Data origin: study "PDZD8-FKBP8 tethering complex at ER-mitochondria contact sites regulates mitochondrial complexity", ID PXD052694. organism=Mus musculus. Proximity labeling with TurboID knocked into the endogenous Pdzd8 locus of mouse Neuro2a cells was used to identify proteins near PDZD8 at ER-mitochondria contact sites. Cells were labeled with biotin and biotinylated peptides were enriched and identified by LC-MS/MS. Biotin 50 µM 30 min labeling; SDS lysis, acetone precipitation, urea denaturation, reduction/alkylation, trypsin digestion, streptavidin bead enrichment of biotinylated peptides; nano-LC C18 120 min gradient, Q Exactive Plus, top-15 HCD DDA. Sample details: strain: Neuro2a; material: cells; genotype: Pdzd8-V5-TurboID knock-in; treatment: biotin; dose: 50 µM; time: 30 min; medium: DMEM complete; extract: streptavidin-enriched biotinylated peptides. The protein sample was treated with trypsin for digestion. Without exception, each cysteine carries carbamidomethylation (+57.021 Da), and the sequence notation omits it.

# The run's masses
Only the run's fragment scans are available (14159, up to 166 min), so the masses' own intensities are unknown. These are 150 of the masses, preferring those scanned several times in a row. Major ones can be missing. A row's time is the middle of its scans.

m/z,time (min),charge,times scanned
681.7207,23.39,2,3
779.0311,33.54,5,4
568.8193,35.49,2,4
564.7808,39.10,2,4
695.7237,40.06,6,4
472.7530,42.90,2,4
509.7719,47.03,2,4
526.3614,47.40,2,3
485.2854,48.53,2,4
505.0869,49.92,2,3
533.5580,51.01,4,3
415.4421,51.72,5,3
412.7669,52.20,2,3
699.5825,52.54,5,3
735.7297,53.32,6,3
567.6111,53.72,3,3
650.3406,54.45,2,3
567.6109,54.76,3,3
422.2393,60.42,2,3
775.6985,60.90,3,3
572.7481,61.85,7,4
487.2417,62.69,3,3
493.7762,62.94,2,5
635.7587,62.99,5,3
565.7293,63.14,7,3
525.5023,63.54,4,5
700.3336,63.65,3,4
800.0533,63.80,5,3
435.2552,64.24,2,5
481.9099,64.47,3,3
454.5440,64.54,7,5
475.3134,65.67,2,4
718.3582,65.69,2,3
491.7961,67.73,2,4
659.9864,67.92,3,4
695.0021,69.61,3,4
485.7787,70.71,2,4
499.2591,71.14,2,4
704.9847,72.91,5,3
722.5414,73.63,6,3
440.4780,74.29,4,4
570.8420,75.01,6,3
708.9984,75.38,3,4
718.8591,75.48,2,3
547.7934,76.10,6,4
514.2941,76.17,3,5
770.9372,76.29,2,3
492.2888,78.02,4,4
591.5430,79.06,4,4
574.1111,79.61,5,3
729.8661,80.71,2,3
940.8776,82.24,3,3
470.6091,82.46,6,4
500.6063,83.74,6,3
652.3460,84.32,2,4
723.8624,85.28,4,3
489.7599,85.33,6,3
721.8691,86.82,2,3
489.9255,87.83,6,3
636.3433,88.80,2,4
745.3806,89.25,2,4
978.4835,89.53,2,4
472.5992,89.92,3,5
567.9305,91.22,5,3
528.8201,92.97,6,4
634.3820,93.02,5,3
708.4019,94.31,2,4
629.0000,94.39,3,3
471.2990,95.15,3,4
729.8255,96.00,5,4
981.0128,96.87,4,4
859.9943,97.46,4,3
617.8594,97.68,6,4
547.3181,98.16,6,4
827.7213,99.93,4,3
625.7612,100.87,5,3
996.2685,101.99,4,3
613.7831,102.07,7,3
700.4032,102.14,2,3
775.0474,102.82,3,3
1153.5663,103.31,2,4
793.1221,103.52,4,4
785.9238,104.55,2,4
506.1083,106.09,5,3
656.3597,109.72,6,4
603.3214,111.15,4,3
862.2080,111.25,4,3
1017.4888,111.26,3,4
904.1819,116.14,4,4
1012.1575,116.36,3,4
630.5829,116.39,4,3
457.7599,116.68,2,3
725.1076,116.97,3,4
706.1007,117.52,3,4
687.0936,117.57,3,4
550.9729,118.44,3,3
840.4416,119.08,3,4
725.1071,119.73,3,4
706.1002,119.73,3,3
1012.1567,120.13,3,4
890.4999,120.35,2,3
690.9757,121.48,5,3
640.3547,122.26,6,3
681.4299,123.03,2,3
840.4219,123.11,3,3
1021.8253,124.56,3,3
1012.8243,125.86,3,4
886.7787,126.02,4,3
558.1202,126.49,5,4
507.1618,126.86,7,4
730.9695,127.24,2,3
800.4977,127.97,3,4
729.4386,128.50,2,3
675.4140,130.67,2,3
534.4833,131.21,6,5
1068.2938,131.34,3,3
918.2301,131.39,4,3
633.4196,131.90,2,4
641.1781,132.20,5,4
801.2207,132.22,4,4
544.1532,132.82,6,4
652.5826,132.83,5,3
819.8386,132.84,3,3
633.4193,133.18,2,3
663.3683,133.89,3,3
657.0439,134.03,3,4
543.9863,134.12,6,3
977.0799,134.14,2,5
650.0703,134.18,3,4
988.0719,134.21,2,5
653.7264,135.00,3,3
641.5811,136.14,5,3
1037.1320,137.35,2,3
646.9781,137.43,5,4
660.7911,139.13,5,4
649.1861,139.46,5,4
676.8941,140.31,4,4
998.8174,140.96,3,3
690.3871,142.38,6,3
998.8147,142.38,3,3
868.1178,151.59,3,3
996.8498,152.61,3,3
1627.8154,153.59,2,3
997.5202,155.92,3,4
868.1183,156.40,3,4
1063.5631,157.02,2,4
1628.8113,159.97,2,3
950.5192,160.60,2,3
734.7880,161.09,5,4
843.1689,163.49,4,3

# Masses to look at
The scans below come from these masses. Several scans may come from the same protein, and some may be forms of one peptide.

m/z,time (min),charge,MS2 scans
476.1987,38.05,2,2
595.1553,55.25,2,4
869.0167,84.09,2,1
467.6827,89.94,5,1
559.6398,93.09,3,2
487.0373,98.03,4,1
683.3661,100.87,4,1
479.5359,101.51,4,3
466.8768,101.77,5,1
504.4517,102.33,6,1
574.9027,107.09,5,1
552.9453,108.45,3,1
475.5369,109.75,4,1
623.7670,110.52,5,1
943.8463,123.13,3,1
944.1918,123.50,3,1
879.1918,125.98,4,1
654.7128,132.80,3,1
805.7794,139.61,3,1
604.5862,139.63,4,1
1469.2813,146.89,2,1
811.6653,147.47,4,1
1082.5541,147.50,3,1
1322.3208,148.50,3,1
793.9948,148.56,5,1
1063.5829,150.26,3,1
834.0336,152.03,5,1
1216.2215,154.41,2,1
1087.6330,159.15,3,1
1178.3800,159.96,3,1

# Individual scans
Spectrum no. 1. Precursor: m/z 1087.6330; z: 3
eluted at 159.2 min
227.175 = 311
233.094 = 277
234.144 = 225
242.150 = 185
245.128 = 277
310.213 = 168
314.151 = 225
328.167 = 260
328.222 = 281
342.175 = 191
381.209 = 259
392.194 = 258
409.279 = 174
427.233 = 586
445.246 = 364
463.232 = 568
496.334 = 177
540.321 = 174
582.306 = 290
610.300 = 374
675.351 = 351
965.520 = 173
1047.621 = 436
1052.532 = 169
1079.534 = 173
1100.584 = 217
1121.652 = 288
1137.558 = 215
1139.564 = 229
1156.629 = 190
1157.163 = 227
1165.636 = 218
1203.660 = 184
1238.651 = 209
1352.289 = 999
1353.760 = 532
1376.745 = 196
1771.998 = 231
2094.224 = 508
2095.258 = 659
Peak annotations:
y2 +SK	234.14
y3 +F	381.21
y5 +FF	675.35
y17	2094.22
y17 2+	1047.62
y22 2+	1352.29
b4	445.25
b4-H2O	427.23
b5-H2O	540.32
b15-H2O	1772.00
int. PFF	392.19
int. PFFA	463.23
int. PFFAF	610.30
Peptide call: LVMTLPFFAFPLIIWTLRTVLIFFFSK (0.60)
Source protein: Endoplasmic reticulum junction formation protein lunapark (Lnpk, Q7TQ95), if the peptide is right

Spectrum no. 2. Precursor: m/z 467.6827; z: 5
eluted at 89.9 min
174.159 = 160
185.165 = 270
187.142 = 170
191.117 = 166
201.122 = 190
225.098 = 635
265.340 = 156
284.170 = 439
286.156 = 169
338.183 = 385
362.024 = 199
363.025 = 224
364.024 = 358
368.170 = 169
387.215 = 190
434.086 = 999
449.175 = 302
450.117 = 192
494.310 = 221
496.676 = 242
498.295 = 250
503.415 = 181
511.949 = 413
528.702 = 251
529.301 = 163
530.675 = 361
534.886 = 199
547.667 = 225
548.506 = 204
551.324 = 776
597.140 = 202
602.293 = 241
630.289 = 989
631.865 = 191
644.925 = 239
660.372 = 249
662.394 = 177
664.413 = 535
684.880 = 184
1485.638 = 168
Peak annotations:
y2 +HK	284.17
y4 +PI	494.31
y5 +G	551.32
y6 +L	664.41
y12 2+	644.93
y15 3+ +STL	530.68
b2 +SH	225.10
b3 +L	338.18
b5 +EY	630.29
a5	602.29
Peptide call: SHLEYLSTLKVKGLVLGPIHK selected as M+2 (0.90)
Source protein: Amino acid transporter heavy chain SLC3A2 (Slc3a2, P10852)

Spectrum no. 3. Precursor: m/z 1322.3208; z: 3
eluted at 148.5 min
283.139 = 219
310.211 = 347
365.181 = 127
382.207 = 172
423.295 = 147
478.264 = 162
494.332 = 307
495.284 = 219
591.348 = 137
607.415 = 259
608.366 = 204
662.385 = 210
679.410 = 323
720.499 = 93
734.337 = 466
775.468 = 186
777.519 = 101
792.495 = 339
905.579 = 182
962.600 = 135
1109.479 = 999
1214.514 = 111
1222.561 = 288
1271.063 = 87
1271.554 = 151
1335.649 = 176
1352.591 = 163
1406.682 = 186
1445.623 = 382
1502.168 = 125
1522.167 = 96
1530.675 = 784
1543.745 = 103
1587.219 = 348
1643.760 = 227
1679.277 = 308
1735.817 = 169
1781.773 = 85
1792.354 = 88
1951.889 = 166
Peak annotations:
y5	734.34
y8 +PYD	1109.48
y9 +L	1222.56
y10 +L	1335.65
y11 +A	1406.68
y12 +H	1543.75
y19 2+	1214.51
y20 2+ +I	1271.06
y21 2+ +Y	1352.59
y22 2+ +W	1445.62
y23 2+ +I	1502.17
y24 2+ +G	1530.68
y25 2+ +L	1587.22
y26 2+ +L	1643.76
y27 2+ +A	1679.28
y28 2+ +L	1735.82
y29 2+ +L	1792.35
b3 +NAP	283.14
b4 +V	382.21
b7 +LLA	679.41
b8 +L	792.50
b9 +L	905.58
b10 +G	962.60
y24-NH3 2+	1522.17
b4-NH3	365.18
b5-NH3	478.26
b6-NH3	591.35
b7-NH3	662.39
b8-NH3	775.47
int. PVL	310.21
int. PVLL	423.30
int. PVLLA	494.33
int. PVLLAL	607.42
Peptide call: NAPVLLALLGIWYINCYGCETHALLPYDQYMHR (0.99)
Source protein: Glucose-6-phosphate isomerase (Gpi, P06745)

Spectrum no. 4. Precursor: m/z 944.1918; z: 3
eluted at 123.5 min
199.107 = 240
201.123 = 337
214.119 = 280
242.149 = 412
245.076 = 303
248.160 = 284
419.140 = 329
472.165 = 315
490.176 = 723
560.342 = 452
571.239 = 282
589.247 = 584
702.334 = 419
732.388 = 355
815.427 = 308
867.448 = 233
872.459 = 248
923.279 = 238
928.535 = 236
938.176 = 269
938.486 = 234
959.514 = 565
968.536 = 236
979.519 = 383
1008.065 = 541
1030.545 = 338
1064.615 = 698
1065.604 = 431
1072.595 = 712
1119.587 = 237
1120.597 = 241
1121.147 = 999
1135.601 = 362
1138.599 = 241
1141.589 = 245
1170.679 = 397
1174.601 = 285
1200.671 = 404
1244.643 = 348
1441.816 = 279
Peak annotations:
y2 +TK	248.16
y5 +LQA	560.34
y7 +GD	732.39
y9 +NI	959.51
y10 +L	1072.60
y14	1441.82
y19 2+	1008.07
y20 2+ +L	1064.62
y21 2+ +I	1121.15
y22 2+ +V	1170.68
b4	419.14
b5 +A	490.18
b6 +V	589.25
b7 +I	702.33
b22 2+	1135.60
b5-H2O	472.17
b6-H2O	571.24
precursor-NH3 3+	938.18
int. LQ	242.15
int. DE	245.08
Peptide call: SSDEAVILCKTAIGALKLNIGDLQATK selected as M+1 (0.90)
Source protein: 26S proteasome non-ATPase regulatory subunit 13 (Psmd13, Q9WVJ2)

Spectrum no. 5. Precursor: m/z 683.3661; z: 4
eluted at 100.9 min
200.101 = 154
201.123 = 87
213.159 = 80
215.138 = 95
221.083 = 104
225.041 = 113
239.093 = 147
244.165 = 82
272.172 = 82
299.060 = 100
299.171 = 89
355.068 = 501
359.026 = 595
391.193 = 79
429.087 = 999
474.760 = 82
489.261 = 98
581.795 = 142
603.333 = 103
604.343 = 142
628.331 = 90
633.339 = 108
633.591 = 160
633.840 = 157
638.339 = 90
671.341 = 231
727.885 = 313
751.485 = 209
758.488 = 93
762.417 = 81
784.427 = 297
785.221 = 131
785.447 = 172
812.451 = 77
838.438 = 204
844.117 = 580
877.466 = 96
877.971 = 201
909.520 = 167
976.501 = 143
Peak annotations:
y3 +SER	391.19
y12 2+	671.34
y13 2+ +L	727.89
y14 2+ +I	784.43
y15 2+ +W	877.47
y21 3+	844.12
y21 4+	633.34
b2 +AQ	200.10
b8	976.50
b9 2+ +W	581.80
b10 2+ +I	638.34
y21 4+ 13C	633.59
y21 4+ 13C2	633.84
y15 2+ 13C	877.97
Peptide call: AQPIRWSHWILSHAVALTRDSER selected as M+1 (0.90)
Source protein: Argininosuccinate lyase (Asl, Q91YI0)

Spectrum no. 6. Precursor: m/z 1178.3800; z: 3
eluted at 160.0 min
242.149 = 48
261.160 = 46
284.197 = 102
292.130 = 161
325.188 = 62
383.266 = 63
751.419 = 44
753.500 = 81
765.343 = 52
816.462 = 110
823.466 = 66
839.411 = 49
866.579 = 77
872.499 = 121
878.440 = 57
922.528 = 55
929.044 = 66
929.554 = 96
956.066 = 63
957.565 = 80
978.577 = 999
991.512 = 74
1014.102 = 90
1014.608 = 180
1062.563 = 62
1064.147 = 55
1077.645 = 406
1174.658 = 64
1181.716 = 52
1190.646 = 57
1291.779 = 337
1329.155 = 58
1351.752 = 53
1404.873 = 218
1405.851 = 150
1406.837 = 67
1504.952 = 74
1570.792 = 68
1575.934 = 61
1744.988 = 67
Peak annotations:
y8	978.58
y9 +V	1077.65
y11 +LT	1291.78
y12 +I	1404.87
b2 +YQ	292.13
b7	765.34
b9 +LI	991.51
b16 2+	872.50
b17 2+ +I	929.04
b19 2+ +VA	1014.10
int. LF	261.16
int. LAV	284.20
int. AVIV	383.27
b17 2+ 13C	929.55
b19 2+ 13C	1014.61
Peptide call: YQSTGDILILTVRLAVIVAVILTVPVLFFTVR selected as M+3 (0.90)
Source protein: Sodium-coupled neutral amino acid symporter 1 (Slc38a1, Q8K2P7)

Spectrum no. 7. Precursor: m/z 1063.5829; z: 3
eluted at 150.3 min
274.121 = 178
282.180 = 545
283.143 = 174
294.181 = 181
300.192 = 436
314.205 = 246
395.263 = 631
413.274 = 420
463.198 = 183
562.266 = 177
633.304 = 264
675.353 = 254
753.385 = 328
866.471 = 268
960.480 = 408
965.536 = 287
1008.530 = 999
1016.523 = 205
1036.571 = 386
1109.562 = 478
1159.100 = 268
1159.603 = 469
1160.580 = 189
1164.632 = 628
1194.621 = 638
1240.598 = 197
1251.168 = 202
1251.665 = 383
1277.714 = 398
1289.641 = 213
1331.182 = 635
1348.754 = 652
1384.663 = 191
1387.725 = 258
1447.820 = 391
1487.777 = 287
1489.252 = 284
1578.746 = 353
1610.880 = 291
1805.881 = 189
Peak annotations:
y6	675.35
y9 +PVH	1008.53
y12 +FND	1384.66
y14 +GH	1578.75
y16 +NI	1805.88
y18 2+ +II	1016.52
y19 2+ +W	1109.56
y20 2+ +V	1159.10
y21 2+ +A	1194.62
y22 2+ +I	1251.17
y23 2+ +C	1331.18
y24 2+ +I	1387.73
y26 2+ +SL	1487.78
b3 +VIS	300.19
b4 +L	413.27
b3-H2O	282.18
b4-H2O	395.26
int. IC	274.12
int. ISL	314.21
y20 2+ 13C	1159.60
y22 2+ 13C	1251.67
Peptide call: VISLICIAVWIINIGHFNDPVHGGSWIR selected as M+2 (0.99)
Source protein: Sarcoplasmic/endoplasmic reticulum calcium ATPase 2 (Atp2a2, O55143)

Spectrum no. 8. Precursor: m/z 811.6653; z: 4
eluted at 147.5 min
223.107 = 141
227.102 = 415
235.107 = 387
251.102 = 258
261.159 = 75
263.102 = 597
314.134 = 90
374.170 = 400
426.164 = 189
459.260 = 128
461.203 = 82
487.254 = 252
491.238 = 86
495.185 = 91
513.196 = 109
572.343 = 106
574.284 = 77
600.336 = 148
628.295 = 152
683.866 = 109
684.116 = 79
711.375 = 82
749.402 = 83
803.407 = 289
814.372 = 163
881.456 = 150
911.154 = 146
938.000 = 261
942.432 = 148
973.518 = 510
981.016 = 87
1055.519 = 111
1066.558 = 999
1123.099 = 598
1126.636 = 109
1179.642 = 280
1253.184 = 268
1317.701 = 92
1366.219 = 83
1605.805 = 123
Peak annotations:
y4	491.24
y5 +H	628.30
y6 +W	814.37
y7 +Q	942.43
y8 +L	1055.52
y13	1605.81
y13 2+	803.41
y14 2+ +R	881.46
y15 2+ +L	938.00
y16 2+ +A	973.52
y17 2+ +W	1066.56
y17 3+	711.38
y18 2+ +L	1123.10
y19 2+ +L	1179.64
y20 2+ +F	1253.18
y21 2+ +E	1317.70
y22 2+ +P	1366.22
y22 3+	911.15
b2 +FD	263.10
b3 +Y	426.16
b4 +S	513.20
b4-H2O	495.19
a2	235.11
int. YS-CO	223.11
int. PE	227.10
int. YS	251.10
int. FL	261.16
int. SPE	314.13
int. PEF	374.17
int. SPEF	461.20
int. PEFL	487.25
int. PEFLL	600.34
Peptide call: FDYSPEFLLWALRPPGWLLQWHCGVR (0.99)
Source protein: Glycylpeptide N-tetradecanoyltransferase 2 (Nmt2, O70311)

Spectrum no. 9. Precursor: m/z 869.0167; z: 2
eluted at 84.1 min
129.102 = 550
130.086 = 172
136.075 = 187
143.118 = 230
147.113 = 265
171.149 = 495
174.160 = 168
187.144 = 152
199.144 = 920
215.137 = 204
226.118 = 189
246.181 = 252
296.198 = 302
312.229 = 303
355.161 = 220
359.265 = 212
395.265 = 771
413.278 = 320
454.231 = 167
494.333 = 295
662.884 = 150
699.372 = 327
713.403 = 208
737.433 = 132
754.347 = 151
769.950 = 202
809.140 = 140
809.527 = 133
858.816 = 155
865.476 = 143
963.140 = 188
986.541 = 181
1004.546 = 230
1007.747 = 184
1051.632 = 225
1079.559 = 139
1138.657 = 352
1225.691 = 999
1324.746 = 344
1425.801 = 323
Peak annotations:
y1 +K	147.11
y2 +V	246.18
y3 +L	359.27
y7	809.53
y10 +GGQ	1051.63
y11 +S	1138.66
y12 +S	1225.69
y13 +V	1324.75
y13 2+	662.88
y14 +T	1425.80
y14 2+	713.40
y15 2+ +L	769.95
b2 +VV	199.14
b3 +L	312.23
b4 +T	413.28
y1-H2O	129.10
y1-NH3	130.09
b4-H2O	395.27
b5-H2O	494.33
b15-H2O 2+	737.43
a2	171.15
int. LT-CO	187.14
int. LT	215.14
Peptide call: VVLTVSSGGQHTVLLVK (0.99)
Source protein: Regulator of chromosome condensation (Rcc1, Q8VE37)

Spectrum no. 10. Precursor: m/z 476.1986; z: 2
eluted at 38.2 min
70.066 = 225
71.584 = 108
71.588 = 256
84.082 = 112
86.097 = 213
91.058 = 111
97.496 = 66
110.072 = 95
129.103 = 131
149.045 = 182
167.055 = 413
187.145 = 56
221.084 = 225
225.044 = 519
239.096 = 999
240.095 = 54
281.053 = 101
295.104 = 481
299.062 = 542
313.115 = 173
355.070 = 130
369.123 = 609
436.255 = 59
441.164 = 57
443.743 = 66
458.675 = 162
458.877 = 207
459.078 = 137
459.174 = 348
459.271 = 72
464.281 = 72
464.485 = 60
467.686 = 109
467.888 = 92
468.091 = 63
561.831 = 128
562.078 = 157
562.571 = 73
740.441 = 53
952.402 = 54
Peak annotations:
b4	459.17
b4-H2O	441.16
precursor-NH3 2+	467.69
Peptide call: DVDECASR (0.60)
Source protein: Latent-transforming growth factor beta-binding protein 2 (Ltbp2, O08999), if the peptide is right

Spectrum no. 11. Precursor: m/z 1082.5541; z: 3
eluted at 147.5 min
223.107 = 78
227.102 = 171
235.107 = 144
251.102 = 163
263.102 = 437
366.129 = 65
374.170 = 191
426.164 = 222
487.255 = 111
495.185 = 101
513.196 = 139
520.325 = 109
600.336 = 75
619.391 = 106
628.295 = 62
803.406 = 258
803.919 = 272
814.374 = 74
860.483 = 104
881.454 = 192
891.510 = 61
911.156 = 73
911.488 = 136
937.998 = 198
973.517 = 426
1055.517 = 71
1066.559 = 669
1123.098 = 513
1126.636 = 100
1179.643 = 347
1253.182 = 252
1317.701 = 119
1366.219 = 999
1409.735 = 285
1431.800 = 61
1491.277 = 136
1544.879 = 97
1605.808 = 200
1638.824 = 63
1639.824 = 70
Peak annotations:
y5	628.30
y6 +W	814.37
y8 +LQ	1055.52
y13	1605.81
y13 2+	803.41
y14 2+ +R	881.45
y15 2+ +L	938.00
y16 2+ +A	973.52
y17 2+ +W	1066.56
y18 2+ +L	1123.10
y19 2+ +L	1179.64
y20 2+ +F	1253.18
y21 2+ +E	1317.70
y22 2+ +P	1366.22
y23 2+ +S	1409.74
y24 2+ +Y	1491.28
b2 +FD	263.10
b3 +Y	426.16
b4 +S	513.20
b13	1638.82
b4-H2O	495.19
a2	235.11
int. YS-CO	223.11
int. PE	227.10
int. YS	251.10
int. DYS	366.13
int. PEF	374.17
int. PEFL	487.26
int. PEFLL	600.34
b13 13C	1639.82
Peptide call: FDYSPEFLLWALRPPGWLLQWHCGVR selected as M+2 (0.99)
Source protein: Glycylpeptide N-tetradecanoyltransferase 2 (Nmt2, O70311)

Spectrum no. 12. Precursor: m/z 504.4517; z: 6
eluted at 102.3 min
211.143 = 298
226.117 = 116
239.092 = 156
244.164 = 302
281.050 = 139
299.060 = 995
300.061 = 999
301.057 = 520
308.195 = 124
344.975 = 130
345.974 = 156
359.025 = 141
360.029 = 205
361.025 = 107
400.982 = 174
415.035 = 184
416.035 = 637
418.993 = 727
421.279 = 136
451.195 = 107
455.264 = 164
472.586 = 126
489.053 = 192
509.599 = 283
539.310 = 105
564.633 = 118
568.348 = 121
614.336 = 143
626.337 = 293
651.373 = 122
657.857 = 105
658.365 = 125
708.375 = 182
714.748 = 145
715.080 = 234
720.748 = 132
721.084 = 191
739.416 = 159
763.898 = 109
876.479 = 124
Peak annotations:
y4	539.31
y5 +S	626.34
y6 +L	739.42
y7 +H	876.48
y10 2+ +HTL	614.34
y11 2+ +S	657.86
y12 2+ +T	708.38
y12 3+	472.59
b2 +IP	211.14
b3 +P	308.20
b4 +L	421.28
b5 +F	568.35
y13-NH3 2+	763.90
int. PPLF	455.26
Peptide call: IPPLFPQKPLSLFQTSHTLHLSHLNR (0.90)
Source protein: Cell cycle and apoptosis regulator protein 2 (Ccar2, Q8VDP4)

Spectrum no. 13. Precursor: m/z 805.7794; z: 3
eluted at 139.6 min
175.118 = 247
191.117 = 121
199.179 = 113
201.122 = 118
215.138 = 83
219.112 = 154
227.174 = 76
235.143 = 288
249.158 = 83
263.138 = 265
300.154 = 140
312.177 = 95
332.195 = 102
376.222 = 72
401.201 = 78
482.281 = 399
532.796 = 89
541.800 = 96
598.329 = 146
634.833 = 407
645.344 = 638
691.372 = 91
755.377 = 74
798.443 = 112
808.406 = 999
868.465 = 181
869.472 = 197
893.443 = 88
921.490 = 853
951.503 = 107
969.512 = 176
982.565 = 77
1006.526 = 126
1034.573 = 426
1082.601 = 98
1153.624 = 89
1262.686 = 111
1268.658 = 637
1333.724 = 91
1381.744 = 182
Peak annotations:
y1 +R	175.12
y2 +H	312.18
y4 +GL	482.28
y5 +Y	645.34
y6 +Y	808.41
y7 +L	921.49
y8 +L	1034.57
y10 +DI	1262.69
y11 +A	1333.72
b2 +VY	263.14
b3 +L	376.22
b7	755.38
b8 +I	868.47
b9 +T	969.51
b10 +L	1082.60
b10 2+	541.80
b11 +A	1153.62
b12 +D	1268.66
b12 2+	634.83
b13 +I	1381.74
b13 2+	691.37
b9-H2O	951.50
b10-H2O 2+	532.80
a2	235.14
int. IL-CO	199.18
int. IT	215.14
int. IL	227.17
int. LAD	300.15
int. TLAD	401.20
b8 13C	869.47
Peptide call: VYLAGHNITLADILLYYGLHR (0.99)
Source protein: Eukaryotic translation elongation factor 1 epsilon-1 (Eef1e1, Q9D1M4)

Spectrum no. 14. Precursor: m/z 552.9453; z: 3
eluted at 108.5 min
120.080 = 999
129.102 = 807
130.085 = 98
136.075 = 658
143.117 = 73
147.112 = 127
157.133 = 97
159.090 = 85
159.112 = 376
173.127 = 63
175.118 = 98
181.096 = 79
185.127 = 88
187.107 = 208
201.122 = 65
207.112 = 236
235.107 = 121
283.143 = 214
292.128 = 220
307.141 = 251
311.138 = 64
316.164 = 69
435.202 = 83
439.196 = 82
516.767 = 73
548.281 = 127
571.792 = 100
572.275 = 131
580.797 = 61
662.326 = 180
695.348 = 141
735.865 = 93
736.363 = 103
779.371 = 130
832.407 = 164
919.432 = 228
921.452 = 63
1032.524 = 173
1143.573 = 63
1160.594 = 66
Peak annotations:
y1 +K	147.11
y2 +C	307.14
y3 +Q	435.20
y4 +L	548.28
y5 +F	695.35
y6 +H	832.41
y7 +S	919.43
y8 +L	1032.52
y8 2+	516.77
y9 +Q	1160.59
y9 2+	580.80
y10 2+ +Y	662.33
y11 2+ +F	735.87
y12 2+ +S	779.37
b2 +VS	187.11
y1-H2O	129.10
y1-NH3	130.09
y9-NH3	1143.57
y9-H2O 2+	571.79
y9-NH3 2+	572.28
b3-H2O	316.16
a2	159.11
int. LS-CO	173.13
int. LS	201.12
int. SF-CO	207.11
int. SF	235.11
int. FY-CO	283.14
int. YQ	292.13
int. FY	311.14
int. FYQ	439.20
imm(F)	120.08
imm(Y)	136.08
y11 2+ 13C	736.36
Peptide call: VSFYQLSHFLQCK (0.99)
Source protein: Sarcoplasmic/endoplasmic reticulum calcium ATPase 2 (Atp2a2, O55143)

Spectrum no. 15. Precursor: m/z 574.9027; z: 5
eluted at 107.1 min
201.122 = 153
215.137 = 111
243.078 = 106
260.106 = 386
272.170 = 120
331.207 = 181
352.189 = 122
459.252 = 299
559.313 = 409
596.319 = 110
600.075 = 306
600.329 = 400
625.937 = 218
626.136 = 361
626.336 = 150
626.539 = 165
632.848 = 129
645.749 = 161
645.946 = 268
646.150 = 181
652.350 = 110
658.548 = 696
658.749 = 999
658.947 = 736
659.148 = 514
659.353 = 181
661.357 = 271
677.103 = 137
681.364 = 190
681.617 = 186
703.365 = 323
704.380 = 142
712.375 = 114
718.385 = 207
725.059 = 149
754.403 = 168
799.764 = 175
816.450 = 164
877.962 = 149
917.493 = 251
Peak annotations:
y3 +GVR	331.21
y6 +KED	703.37
y6 2+	352.19
y7 +L	816.45
y8 +T	917.49
y8 2+	459.25
y10 2+ +SI	559.31
y11 2+ +F	632.85
y12 2+ +G	661.36
y21 3+	799.76
b2 +MQ	260.11
y12-H2O 2+	652.35
b2-NH3	243.08
Peptide call: MQVDPQKYKGIFNGFSITLKEDGVR (0.90)
Source protein: Solute carrier family 25 member 3 (Slc25a3, Q8VEM8)

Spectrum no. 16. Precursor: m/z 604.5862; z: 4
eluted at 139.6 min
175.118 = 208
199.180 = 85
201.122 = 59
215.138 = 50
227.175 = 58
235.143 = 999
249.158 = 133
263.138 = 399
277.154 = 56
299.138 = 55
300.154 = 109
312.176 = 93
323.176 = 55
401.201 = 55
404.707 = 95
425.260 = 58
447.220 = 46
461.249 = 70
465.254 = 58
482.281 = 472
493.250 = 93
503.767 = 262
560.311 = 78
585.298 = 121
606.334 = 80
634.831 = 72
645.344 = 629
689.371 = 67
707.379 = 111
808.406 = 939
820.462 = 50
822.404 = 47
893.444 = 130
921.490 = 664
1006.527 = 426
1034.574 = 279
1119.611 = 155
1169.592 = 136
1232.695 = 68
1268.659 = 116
The same neutral mass as scan 13, in a different charge state and at about the same time. The peaks in common include scan 13's b12 2+, y1, y2, y4, y5, y6, y7 and y8.
Peak annotations:
y1 +R	175.12
y2 +H	312.18
y3 +L	425.26
y4 +G	482.28
y5 +Y	645.34
y5 2+	323.18
y6 +Y	808.41
y6 2+	404.71
y7 +L	921.49
y7 2+	461.25
y8 +L	1034.57
b2 +VY	263.14
b12	1268.66
b12 2+	634.83
y4-NH3	465.25
a2	235.14
int. IL-CO	199.18
int. IT	215.14
int. IL	227.18
int. YL-CO	249.16
int. YL	277.15
int. LAD	300.15
int. TLAD	401.20
Peptide call: VYLAGHNITLADILLYYGLHR (0.99)
Source protein: Eukaryotic translation elongation factor 1 epsilon-1 (Eef1e1, Q9D1M4)

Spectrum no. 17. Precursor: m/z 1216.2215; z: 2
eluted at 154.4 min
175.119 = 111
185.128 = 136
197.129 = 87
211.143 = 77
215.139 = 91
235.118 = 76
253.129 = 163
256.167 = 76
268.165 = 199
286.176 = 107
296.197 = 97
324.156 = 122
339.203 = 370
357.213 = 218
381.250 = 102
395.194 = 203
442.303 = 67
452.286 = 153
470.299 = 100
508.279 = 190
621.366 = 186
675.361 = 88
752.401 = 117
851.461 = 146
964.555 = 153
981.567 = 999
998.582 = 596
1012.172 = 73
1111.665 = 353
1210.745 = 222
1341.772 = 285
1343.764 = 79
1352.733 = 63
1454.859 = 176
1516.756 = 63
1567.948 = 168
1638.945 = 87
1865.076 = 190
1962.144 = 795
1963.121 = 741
Peak annotations:
y1 +R	175.12
y5	675.36
y8 +PLI	998.58
y9 +L	1111.67
y10 +V	1210.75
y11 +M	1341.77
y12 +L	1454.86
y13 +L	1567.95
y16 +PEA	1865.08
y17 +P	1962.14
y17 2+	981.57
b2 +LA	185.13
b5 +LTA	470.30
b4-H2O	381.25
b5-H2O	452.29
a5	442.30
int. LT-H2O	197.13
int. LP	211.14
int. LT	215.14
int. ALT-H2O	268.17
int. ALT	286.18
int. PPE	324.16
int. ALTA	357.21
int. APPE	395.19
int. PPEAL	508.28
Peptide call: LALTAPPEALLMVLPLICNLLR (0.90)
Source protein: Nucleolar complex protein 4 homolog (Noc4l, Q8BHY2)

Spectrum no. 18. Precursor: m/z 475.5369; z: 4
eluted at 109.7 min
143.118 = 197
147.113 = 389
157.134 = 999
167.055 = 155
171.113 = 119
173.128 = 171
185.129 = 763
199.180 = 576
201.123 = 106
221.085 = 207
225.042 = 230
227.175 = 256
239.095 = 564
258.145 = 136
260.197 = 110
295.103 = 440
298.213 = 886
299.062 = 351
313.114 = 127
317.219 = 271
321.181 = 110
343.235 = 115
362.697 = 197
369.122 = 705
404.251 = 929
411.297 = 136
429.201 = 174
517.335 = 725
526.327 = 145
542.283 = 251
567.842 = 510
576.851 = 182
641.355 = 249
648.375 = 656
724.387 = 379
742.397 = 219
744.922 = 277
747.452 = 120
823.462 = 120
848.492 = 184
Peak annotations:
y1 +K	147.11
y2 +I	260.20
y3 +G	317.22
y4 +S	404.25
y5 +L	517.34
y6 +M	648.38
y7 +V	747.45
y8 +T	848.49
y14 2+	744.92
b2 +AL	185.13
b3 +L	298.21
b4 +L	411.30
b10 2+	526.33
b11 2+ +T	576.85
b11-H2O 2+	567.84
a2	157.13
int. GI-CO	143.12
int. GI	171.11
int. VT-CO	173.13
int. LL-CO	199.18
int. VT	201.12
int. LL	227.18
int. LSG	258.15
int. PGHH	429.20
int. PGHHL	542.28
int. PGHHLV	641.36
Peptide call: ALLLPGHHLVTVMLSGIK (0.99)
Source protein: Staphylococcal nuclease domain-containing protein 1 (Snd1, Q78PY7)

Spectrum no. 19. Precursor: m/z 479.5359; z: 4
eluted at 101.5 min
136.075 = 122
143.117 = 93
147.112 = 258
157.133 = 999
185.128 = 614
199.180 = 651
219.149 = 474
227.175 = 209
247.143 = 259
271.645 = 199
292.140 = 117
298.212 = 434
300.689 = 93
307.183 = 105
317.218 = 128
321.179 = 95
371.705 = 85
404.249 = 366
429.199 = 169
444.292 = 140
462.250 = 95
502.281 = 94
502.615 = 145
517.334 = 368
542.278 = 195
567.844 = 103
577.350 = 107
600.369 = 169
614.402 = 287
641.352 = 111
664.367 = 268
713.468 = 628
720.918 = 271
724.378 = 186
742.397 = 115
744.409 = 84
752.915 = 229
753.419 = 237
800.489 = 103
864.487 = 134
Compared with scan 18, the neutral mass is about 16.00 Da heavier. Recurring here: that scan's b2, b3, y1, y3, y4 and y5. Moved by the same mass, divided by the ion's charge: scan 18's y6 to 664.37, y8 to 864.49, y14 2+ to 752.92.
Peak annotations:
y1 +K	147.11
y3 +GI	317.22
y4 +S	404.25
y5 +L	517.33
y6 +M[+15.9949]	664.37
y8 +TV	864.49
y14 2+	752.92
y14 3+	502.28
b2 +AL	185.13
b3 +L	298.21
y6-CH4SO	600.37
y8-CH4SO	800.49
y14-CH4SO 2+	720.92
y14-NH3 2+	744.41
b11-H2O 2+	567.84
a2	157.13
int. LL-CO	199.18
int. LL	227.18
int. PGH	292.14
int. PGHH	429.20
int. PGHHLV	641.35
y14 3+ 13C	502.62
y14 2+ 13C	753.42
Peptide call: ALLLPGHHLVTVM[+15.9949]LSGIK (0.99)
Source protein: Staphylococcal nuclease domain-containing protein 1 (Snd1, Q78PY7)

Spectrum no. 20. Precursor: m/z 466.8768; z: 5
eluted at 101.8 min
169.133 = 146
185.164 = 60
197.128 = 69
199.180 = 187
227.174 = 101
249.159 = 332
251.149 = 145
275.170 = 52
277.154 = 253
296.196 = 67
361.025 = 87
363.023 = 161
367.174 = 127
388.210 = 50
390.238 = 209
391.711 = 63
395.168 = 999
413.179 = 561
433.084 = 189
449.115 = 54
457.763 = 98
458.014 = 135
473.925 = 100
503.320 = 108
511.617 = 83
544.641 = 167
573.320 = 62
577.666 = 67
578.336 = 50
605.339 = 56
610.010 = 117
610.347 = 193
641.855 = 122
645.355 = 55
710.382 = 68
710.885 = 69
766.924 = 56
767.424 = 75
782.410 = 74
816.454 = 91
Peak annotations:
y2 +QK	275.17
y5 +LQE	645.36
y6 +H	782.41
y6 2+	391.71
y9 2+ +LHI	573.32
y10 2+ +H	641.86
y11 2+ +H	710.38
y11 3+	473.93
y12 2+ +L	766.92
y12 3+	511.62
y13 2+ +V	816.45
y13 3+	544.64
y14 3+ +V	577.67
y15 3+ +P	610.01
b2 +YI	277.15
b3 +L	390.24
b4 +L	503.32
a2	249.16
int. PVV	296.20
int. LHH	388.21
y15 3+ 13C	610.35
y11 2+ 13C	710.89
y12 2+ 13C	767.42
Peptide call: YILLPVVLHHLHIHLQEQK (0.99)
Source protein: Dedicator of cytokinesis protein 4 (Dock4, P59764)

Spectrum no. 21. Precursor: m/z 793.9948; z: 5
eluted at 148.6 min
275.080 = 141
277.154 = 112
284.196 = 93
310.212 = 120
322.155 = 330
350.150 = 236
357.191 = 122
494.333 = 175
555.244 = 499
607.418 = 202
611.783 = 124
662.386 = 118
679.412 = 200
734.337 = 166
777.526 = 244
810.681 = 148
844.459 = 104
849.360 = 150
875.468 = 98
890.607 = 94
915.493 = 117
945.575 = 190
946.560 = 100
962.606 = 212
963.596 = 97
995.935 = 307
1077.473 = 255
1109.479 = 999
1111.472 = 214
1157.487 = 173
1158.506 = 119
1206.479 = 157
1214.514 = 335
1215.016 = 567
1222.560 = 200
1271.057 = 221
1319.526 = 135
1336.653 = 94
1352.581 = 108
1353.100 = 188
Peak annotations:
y5	734.34
y6 +D	849.36
y8 +PY	1109.48
y8 2+	555.24
y9 +L	1222.56
y9 2+	611.78
y16 2+	995.94
y17 2+ +Y	1077.47
y18 2+ +C	1157.49
y19 2+ +N	1214.51
y20 2+ +I	1271.06
y21 2+ +Y	1352.58
b7	679.41
b10 +LLG	962.61
b7-NH3	662.39
b10-NH3	945.58
int. NC	275.08
int. YI	277.15
int. LLG	284.20
int. PVL	310.21
int. WY-CO	322.16
int. WY	350.15
int. GIW	357.19
int. PVLLA	494.33
int. PVLLAL	607.42
y19 2+ 13C	1215.02
Peptide call: NAPVLLALLGIWYINCYGCETHALLPYDQYMHR selected as M+1 (0.90)
Source protein: Glucose-6-phosphate isomerase (Gpi, P06745)

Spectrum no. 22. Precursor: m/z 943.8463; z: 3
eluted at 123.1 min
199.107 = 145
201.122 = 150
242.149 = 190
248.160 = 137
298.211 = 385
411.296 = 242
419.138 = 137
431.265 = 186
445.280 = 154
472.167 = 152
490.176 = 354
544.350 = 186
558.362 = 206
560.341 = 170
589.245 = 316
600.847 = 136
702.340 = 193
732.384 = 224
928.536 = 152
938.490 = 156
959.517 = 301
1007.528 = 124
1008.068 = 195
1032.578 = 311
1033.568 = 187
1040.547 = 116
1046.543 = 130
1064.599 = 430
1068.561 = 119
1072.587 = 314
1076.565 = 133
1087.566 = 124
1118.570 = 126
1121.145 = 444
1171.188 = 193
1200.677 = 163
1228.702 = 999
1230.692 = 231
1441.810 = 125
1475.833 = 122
Peak annotations:
y2 +TK	248.16
y5 +LQA	560.34
y7 +GD	732.38
y9 +NI	959.52
y10 +L	1072.59
y11 +K	1200.68
y11 2+	600.85
y14 +GAL	1441.81
y19 2+	1008.07
y20 2+ +L	1064.60
y21 2+ +I	1121.15
b4	419.14
b5 +A	490.18
b6 +V	589.25
b7 +I	702.34
b5-H2O	472.17
int. LQ	242.15
Peptide call: SSDEAVILCKTAIGALKLNIGDLQATK (0.90)
Source protein: 26S proteasome non-ATPase regulatory subunit 13 (Psmd13, Q9WVJ2)

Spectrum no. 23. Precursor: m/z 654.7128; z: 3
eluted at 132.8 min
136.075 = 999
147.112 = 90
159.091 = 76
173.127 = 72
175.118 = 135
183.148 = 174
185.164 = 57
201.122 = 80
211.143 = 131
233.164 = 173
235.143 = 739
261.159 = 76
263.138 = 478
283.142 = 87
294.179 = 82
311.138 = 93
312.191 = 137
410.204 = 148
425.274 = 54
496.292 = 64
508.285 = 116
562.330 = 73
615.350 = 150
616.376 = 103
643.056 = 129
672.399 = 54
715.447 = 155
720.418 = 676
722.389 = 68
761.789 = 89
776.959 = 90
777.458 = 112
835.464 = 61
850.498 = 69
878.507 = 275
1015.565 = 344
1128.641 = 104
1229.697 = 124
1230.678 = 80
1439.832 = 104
Peak annotations:
y1 +R	175.12
y5	616.38
y6 +V	715.45
y7 +Y	878.51
y8 +H	1015.57
y8 2+	508.29
y9 +L	1128.64
y10 +T	1229.70
y10 2+	615.35
y12 +PI	1439.83
y12 2+	720.42
y13 2+ +L	776.96
y14 2+ +F	850.50
b2 +VY	263.14
b3 +F	410.20
a2	235.14
int. VT-CO	173.13
int. LP-CO	183.15
int. VT	201.12
int. LP	211.14
int. FL-CO	233.16
int. FL	261.16
int. YF-CO	283.14
int. PIT-H2O	294.18
int. YF	311.14
int. PIT	312.19
int. LPIT	425.27
int. PITLH	562.33
imm(Y)	136.08
y13 2+ 13C	777.46
Peptide call: VYFLPITLHYVTQVIR (0.99)
Source protein: Multifunctional protein CAD (Cad, B2RQC6)

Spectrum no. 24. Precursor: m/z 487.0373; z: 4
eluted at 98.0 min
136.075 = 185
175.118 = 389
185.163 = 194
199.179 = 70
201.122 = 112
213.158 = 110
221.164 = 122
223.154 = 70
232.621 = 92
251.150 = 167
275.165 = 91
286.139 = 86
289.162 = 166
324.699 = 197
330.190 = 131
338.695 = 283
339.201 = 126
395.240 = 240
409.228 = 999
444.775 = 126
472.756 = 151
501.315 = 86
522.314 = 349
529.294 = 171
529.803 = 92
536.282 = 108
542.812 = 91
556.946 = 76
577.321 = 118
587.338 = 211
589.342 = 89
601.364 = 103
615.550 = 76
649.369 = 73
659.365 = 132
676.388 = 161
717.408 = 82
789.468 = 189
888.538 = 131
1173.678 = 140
Peak annotations:
y1 +R	175.12
y3 +PH	409.23
y4 +I	522.31
y5 +H	659.37
y5 2+	330.19
y8 2+ +GDL	472.76
y9 2+ +L	529.29
b4 2+	232.62
b5 +L	577.32
b5 2+	289.16
b6 +V	676.39
b6 2+	338.70
b7 +L	789.47
b7 2+	395.24
b8 +V	888.54
b8 2+	444.78
b9 2+ +L	501.32
b11 +GD	1173.68
b11 2+	587.34
int. LV-CO	185.16
int. LV	213.16
int. LH-CO	223.15
int. LH	251.15
int. LGD	286.14
Peptide call: [+42.0106]-AGHRLVLVLGDLHIPHR (0.99)
Source protein: Isoform 2 of Vacuolar protein sorting-associated protein 29 (Vps29, Q9QZ88-2)

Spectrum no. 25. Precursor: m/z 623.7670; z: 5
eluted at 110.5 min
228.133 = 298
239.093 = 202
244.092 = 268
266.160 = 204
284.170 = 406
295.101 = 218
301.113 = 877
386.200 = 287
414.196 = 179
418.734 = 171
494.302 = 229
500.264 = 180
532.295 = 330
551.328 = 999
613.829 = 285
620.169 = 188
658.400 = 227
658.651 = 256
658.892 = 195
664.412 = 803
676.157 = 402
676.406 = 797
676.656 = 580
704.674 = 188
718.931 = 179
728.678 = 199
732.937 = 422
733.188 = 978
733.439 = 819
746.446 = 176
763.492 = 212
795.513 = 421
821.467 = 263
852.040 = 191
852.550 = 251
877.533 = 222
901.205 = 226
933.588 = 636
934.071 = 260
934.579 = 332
Peak annotations:
y2 +HK	284.17
y4 +PI	494.30
y5 +G	551.33
y6 +L	664.41
y9 +GLV	933.59
y15 2+	795.51
y16 2+ +L	852.04
y24 3+	877.53
y25 3+ +A	901.21
b3 +DAG	244.09
b4 +G	301.11
b5 +I	414.20
y2-H2O	266.16
y7-NH3	746.45
a5	386.20
precursor-H2O 5+	620.17
int. GGI	228.13
Peptide call: DAGGIAGLKSHLEYLSTLKVKGLVLGPIHK (0.90)
Source protein: Amino acid transporter heavy chain SLC3A2 (Slc3a2, P10852)

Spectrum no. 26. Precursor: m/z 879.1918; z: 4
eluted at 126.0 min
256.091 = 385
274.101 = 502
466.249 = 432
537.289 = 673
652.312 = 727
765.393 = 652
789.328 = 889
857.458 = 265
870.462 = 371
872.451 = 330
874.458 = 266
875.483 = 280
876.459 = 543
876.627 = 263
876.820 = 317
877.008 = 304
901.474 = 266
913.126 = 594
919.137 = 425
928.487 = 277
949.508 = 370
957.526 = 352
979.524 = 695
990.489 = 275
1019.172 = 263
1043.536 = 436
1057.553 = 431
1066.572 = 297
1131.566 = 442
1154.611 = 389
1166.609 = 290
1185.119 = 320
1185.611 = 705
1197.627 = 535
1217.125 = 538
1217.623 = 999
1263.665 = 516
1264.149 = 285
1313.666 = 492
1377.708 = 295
Peak annotations:
y22 2+	1197.63
y24 2+ +TM	1313.67
y25 2+ +Q	1377.71
y28 3+ +DSV	1019.17
b3 +GES	274.10
b3-H2O	256.09
Peptide call: GESLADSVQTMSCYADVIVLRHPQPGAVELAAK selected as M+1 (0.50); alternatively GESLADSVQ[+0.9840]TMSCYADVIVLRHPQPGAVELAAK (0.05)
The extra dalton could be deamidation or an isotope peak.
Source protein: Multifunctional protein CAD (Cad, B2RQC6), if the peptide is right

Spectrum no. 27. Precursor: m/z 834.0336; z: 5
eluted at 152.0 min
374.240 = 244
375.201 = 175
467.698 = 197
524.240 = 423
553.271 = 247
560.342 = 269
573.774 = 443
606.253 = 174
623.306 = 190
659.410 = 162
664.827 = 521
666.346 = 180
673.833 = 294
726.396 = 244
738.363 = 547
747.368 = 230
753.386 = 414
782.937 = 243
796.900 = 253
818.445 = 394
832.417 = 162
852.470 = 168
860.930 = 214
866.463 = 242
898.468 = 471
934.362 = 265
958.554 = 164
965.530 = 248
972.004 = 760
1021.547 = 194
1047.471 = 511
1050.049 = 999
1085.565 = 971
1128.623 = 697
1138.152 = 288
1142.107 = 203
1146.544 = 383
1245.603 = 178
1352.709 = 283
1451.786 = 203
Peak annotations:
y3 +LNK	374.24
y5 +SV	560.34
y6 +V	659.41
y11	1128.62
y13 +SH	1352.71
y14 +V	1451.79
y14 2+	726.40
y15 2+ +I	782.94
y16 2+ +A	818.45
y17 2+ +C	898.47
y18 2+ +F	972.00
y19 2+ +V	1021.55
y20 2+ +G	1050.05
y21 2+ +A	1085.57
y22 2+ +I	1142.11
b5	606.25
b8 2+ +AEQ	467.70
b9 +L	1047.47
b9 2+	524.24
b10 +V	1146.54
b10 2+	573.77
b11 +V	1245.60
b11 2+	623.31
b12 2+ +T	673.83
b13 2+ +F	747.37
b14 2+ +V	796.90
b15 2+ +A	832.42
b16 2+ +G	860.93
b12-H2O 2+	664.83
b13-H2O 2+	738.36
int. FVAG	375.20
Peptide call: SECTKAEQLVVTFVAGYIAGVFCAIVSHPADSVVSVLNK (0.99)
Source protein: Solute carrier family 25 member 3 (Slc25a3, Q8VEM8)

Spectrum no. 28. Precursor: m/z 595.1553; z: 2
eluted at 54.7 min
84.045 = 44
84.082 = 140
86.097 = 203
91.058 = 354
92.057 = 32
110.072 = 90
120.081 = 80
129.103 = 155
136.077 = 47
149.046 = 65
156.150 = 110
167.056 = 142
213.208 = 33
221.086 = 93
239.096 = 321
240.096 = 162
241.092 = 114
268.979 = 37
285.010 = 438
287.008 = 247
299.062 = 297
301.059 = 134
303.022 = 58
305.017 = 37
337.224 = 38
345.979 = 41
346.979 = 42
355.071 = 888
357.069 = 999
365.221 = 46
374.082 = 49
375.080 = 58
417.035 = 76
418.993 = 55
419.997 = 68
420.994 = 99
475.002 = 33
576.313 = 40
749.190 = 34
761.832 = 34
Peak annotations: no assignments
Peptide call: none found

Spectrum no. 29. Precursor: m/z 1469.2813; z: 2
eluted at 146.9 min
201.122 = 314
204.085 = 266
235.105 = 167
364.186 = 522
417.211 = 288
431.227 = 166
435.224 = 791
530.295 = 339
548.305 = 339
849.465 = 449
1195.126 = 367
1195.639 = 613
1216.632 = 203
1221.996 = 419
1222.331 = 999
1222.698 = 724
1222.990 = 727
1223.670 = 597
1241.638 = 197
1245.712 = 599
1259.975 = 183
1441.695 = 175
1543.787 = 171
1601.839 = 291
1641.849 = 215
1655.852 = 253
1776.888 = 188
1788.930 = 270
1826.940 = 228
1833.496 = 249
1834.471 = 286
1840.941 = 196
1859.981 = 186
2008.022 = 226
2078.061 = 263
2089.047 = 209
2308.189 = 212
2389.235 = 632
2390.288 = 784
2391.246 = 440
Peak annotations:
y7	849.47
y11	1245.71
y14 +VCH	1641.85
y16 +AF	1859.98
y18 +AF	2078.06
y21 +PTI	2389.24
y21 2+	1195.13
b2 +TV	201.12
b3 +Y	364.19
b4 +A	435.22
b5 +L	548.31
b16	1788.93
b4-H2O	417.21
b5-H2O	530.30
Peptide call: TVYALPTIAFAFVCHPSVLPIYSELK selected as M+1 (0.90)
Source protein: Sodium-coupled neutral amino acid symporter 1 (Slc38a1, Q8K2P7)

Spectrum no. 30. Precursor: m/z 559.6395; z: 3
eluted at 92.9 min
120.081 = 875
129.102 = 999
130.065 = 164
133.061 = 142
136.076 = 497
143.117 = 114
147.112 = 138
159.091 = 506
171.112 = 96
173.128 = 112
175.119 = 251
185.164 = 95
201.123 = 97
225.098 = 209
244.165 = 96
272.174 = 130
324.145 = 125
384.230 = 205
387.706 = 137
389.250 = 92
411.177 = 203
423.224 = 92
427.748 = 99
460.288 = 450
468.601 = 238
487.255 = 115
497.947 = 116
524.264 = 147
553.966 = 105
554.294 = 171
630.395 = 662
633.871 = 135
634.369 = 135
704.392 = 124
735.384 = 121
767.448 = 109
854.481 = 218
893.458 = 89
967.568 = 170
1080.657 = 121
Peak annotations:
y1 +R	175.12
y3 +LT	389.25
y4 +A	460.29
y6 +AV	630.40
y7 +H	767.45
y7 2+	384.23
y8 +S	854.48
y8 2+	427.75
y9 +L	967.57
y10 +I	1080.66
y11 2+ +W	633.87
y12 3+ +H	468.60
b3 +WSH	411.18
b8 2+	524.26
precursor-NH3 3+	553.97
imm(W)	159.09
y11 2+ 13C	634.37
Peptide call: WSHWILSHAVALTR (0.99)
Source protein: Argininosuccinate lyase (Asl, Q91YI0)

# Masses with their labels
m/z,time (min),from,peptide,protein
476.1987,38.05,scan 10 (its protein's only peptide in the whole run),DVDECASR (uncertain),"Ltbp2, if the peptide is right (rests on one peptide)"
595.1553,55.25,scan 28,unlabelled,-
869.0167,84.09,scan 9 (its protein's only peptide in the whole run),VVLTVSSGGQHTVLLVK,Rcc1 (rests on one peptide)
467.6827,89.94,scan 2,SHLEYLSTLKVKGLVLGPIHK selected as M+2,Slc3a2
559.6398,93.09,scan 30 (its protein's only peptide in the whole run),WSHWILSHAVALTR,Asl (rests on one peptide)
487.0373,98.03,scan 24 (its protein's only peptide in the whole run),[+42.0106]-AGHRLVLVLGDLHIPHR,Vps29 (rests on one peptide)
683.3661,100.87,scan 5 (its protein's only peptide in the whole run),AQPIRWSHWILSHAVALTRDSER selected as M+1,Asl (rests on one peptide)
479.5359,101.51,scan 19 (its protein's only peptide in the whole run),ALLLPGHHLVTVM[+15.9949]LSGIK,Snd1 (rests on one peptide)
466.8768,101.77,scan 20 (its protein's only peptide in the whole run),YILLPVVLHHLHIHLQEQK,Dock4 (rests on one peptide)
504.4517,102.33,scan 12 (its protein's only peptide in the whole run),IPPLFPQKPLSLFQTSHTLHLSHLNR,Ccar2 (rests on one peptide)
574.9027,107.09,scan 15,MQVDPQKYKGIFNGFSITLKEDGVR,Slc25a3
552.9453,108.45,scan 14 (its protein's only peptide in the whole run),VSFYQLSHFLQCK,Atp2a2 (rests on one peptide)
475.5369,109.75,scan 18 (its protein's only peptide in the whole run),ALLLPGHHLVTVMLSGIK,Snd1 (rests on one peptide)
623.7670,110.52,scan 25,DAGGIAGLKSHLEYLSTLKVKGLVLGPIHK,Slc3a2
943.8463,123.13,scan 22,SSDEAVILCKTAIGALKLNIGDLQATK,Psmd13
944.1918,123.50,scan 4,SSDEAVILCKTAIGALKLNIGDLQATK selected as M+1,Psmd13
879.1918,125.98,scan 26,GESLADSVQTMSCYADVIVLRHPQPGAVELAAK selected as M+1 (uncertain),"Cad, if the peptide is right"
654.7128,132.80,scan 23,VYFLPITLHYVTQVIR,Cad
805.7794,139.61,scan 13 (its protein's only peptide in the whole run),VYLAGHNITLADILLYYGLHR,Eef1e1 (rests on one peptide)
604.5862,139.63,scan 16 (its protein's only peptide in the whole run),VYLAGHNITLADILLYYGLHR,Eef1e1 (rests on one peptide)
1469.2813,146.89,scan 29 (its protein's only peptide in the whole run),TVYALPTIAFAFVCHPSVLPIYSELK selected as M+1,Slc38a1 (rests on one peptide)
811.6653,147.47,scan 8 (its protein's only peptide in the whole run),FDYSPEFLLWALRPPGWLLQWHCGVR,Nmt2 (rests on one peptide)
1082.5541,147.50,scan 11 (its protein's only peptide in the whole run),FDYSPEFLLWALRPPGWLLQWHCGVR selected as M+2,Nmt2 (rests on one peptide)
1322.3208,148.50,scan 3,NAPVLLALLGIWYINCYGCETHALLPYDQYMHR,Gpi
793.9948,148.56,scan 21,NAPVLLALLGIWYINCYGCETHALLPYDQYMHR selected as M+1,Gpi
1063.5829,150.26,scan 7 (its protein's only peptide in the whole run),VISLICIAVWIINIGHFNDPVHGGSWIR selected as M+2,Atp2a2 (rests on one peptide)
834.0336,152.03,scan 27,SECTKAEQLVVTFVAGYIAGVFCAIVSHPADSVVSVLNK,Slc25a3
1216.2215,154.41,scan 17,LALTAPPEALLMVLPLICNLLR,Noc4l
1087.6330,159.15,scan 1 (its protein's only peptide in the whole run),LVMTLPFFAFPLIIWTLRTVLIFFFSK (uncertain),"Lnpk, if the peptide is right (rests on one peptide)"
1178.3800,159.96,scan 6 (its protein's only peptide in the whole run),YQSTGDILILTVRLAVIVAVILTVPVLFFTVR selected as M+3,Slc38a1 (rests on one peptide)

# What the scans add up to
- Scans 2 and 25: 2 peptides of Amino acid transporter heavy chain SLC3A2 (Slc3a2, P10852). These scans cover residues 130-159 of its 526 residues.
- Scans 5 and 30: 2 peptides of Argininosuccinate lyase (Asl, Q91YI0). These scans cover residues 164-186 of its 464 residues.
- Scans 6 and 29: 2 peptides of Sodium-coupled neutral amino acid symporter 1 (Slc38a1, Q8K2P7). These scans cover residues 273-298 and 343-374 of its 485 residues.
- Scans 7 and 14: 2 peptides of Sarcoplasmic/endoplasmic reticulum calcium ATPase 2 (Atp2a2, O55143). These scans cover residues 263-290 and 864-876 of its 1044 residues.
- Scans 15 and 27: 2 peptides of Solute carrier family 25 member 3 (Slc25a3, Q8VEM8). These scans cover residues 88-112 and 250-288 of its 357 residues.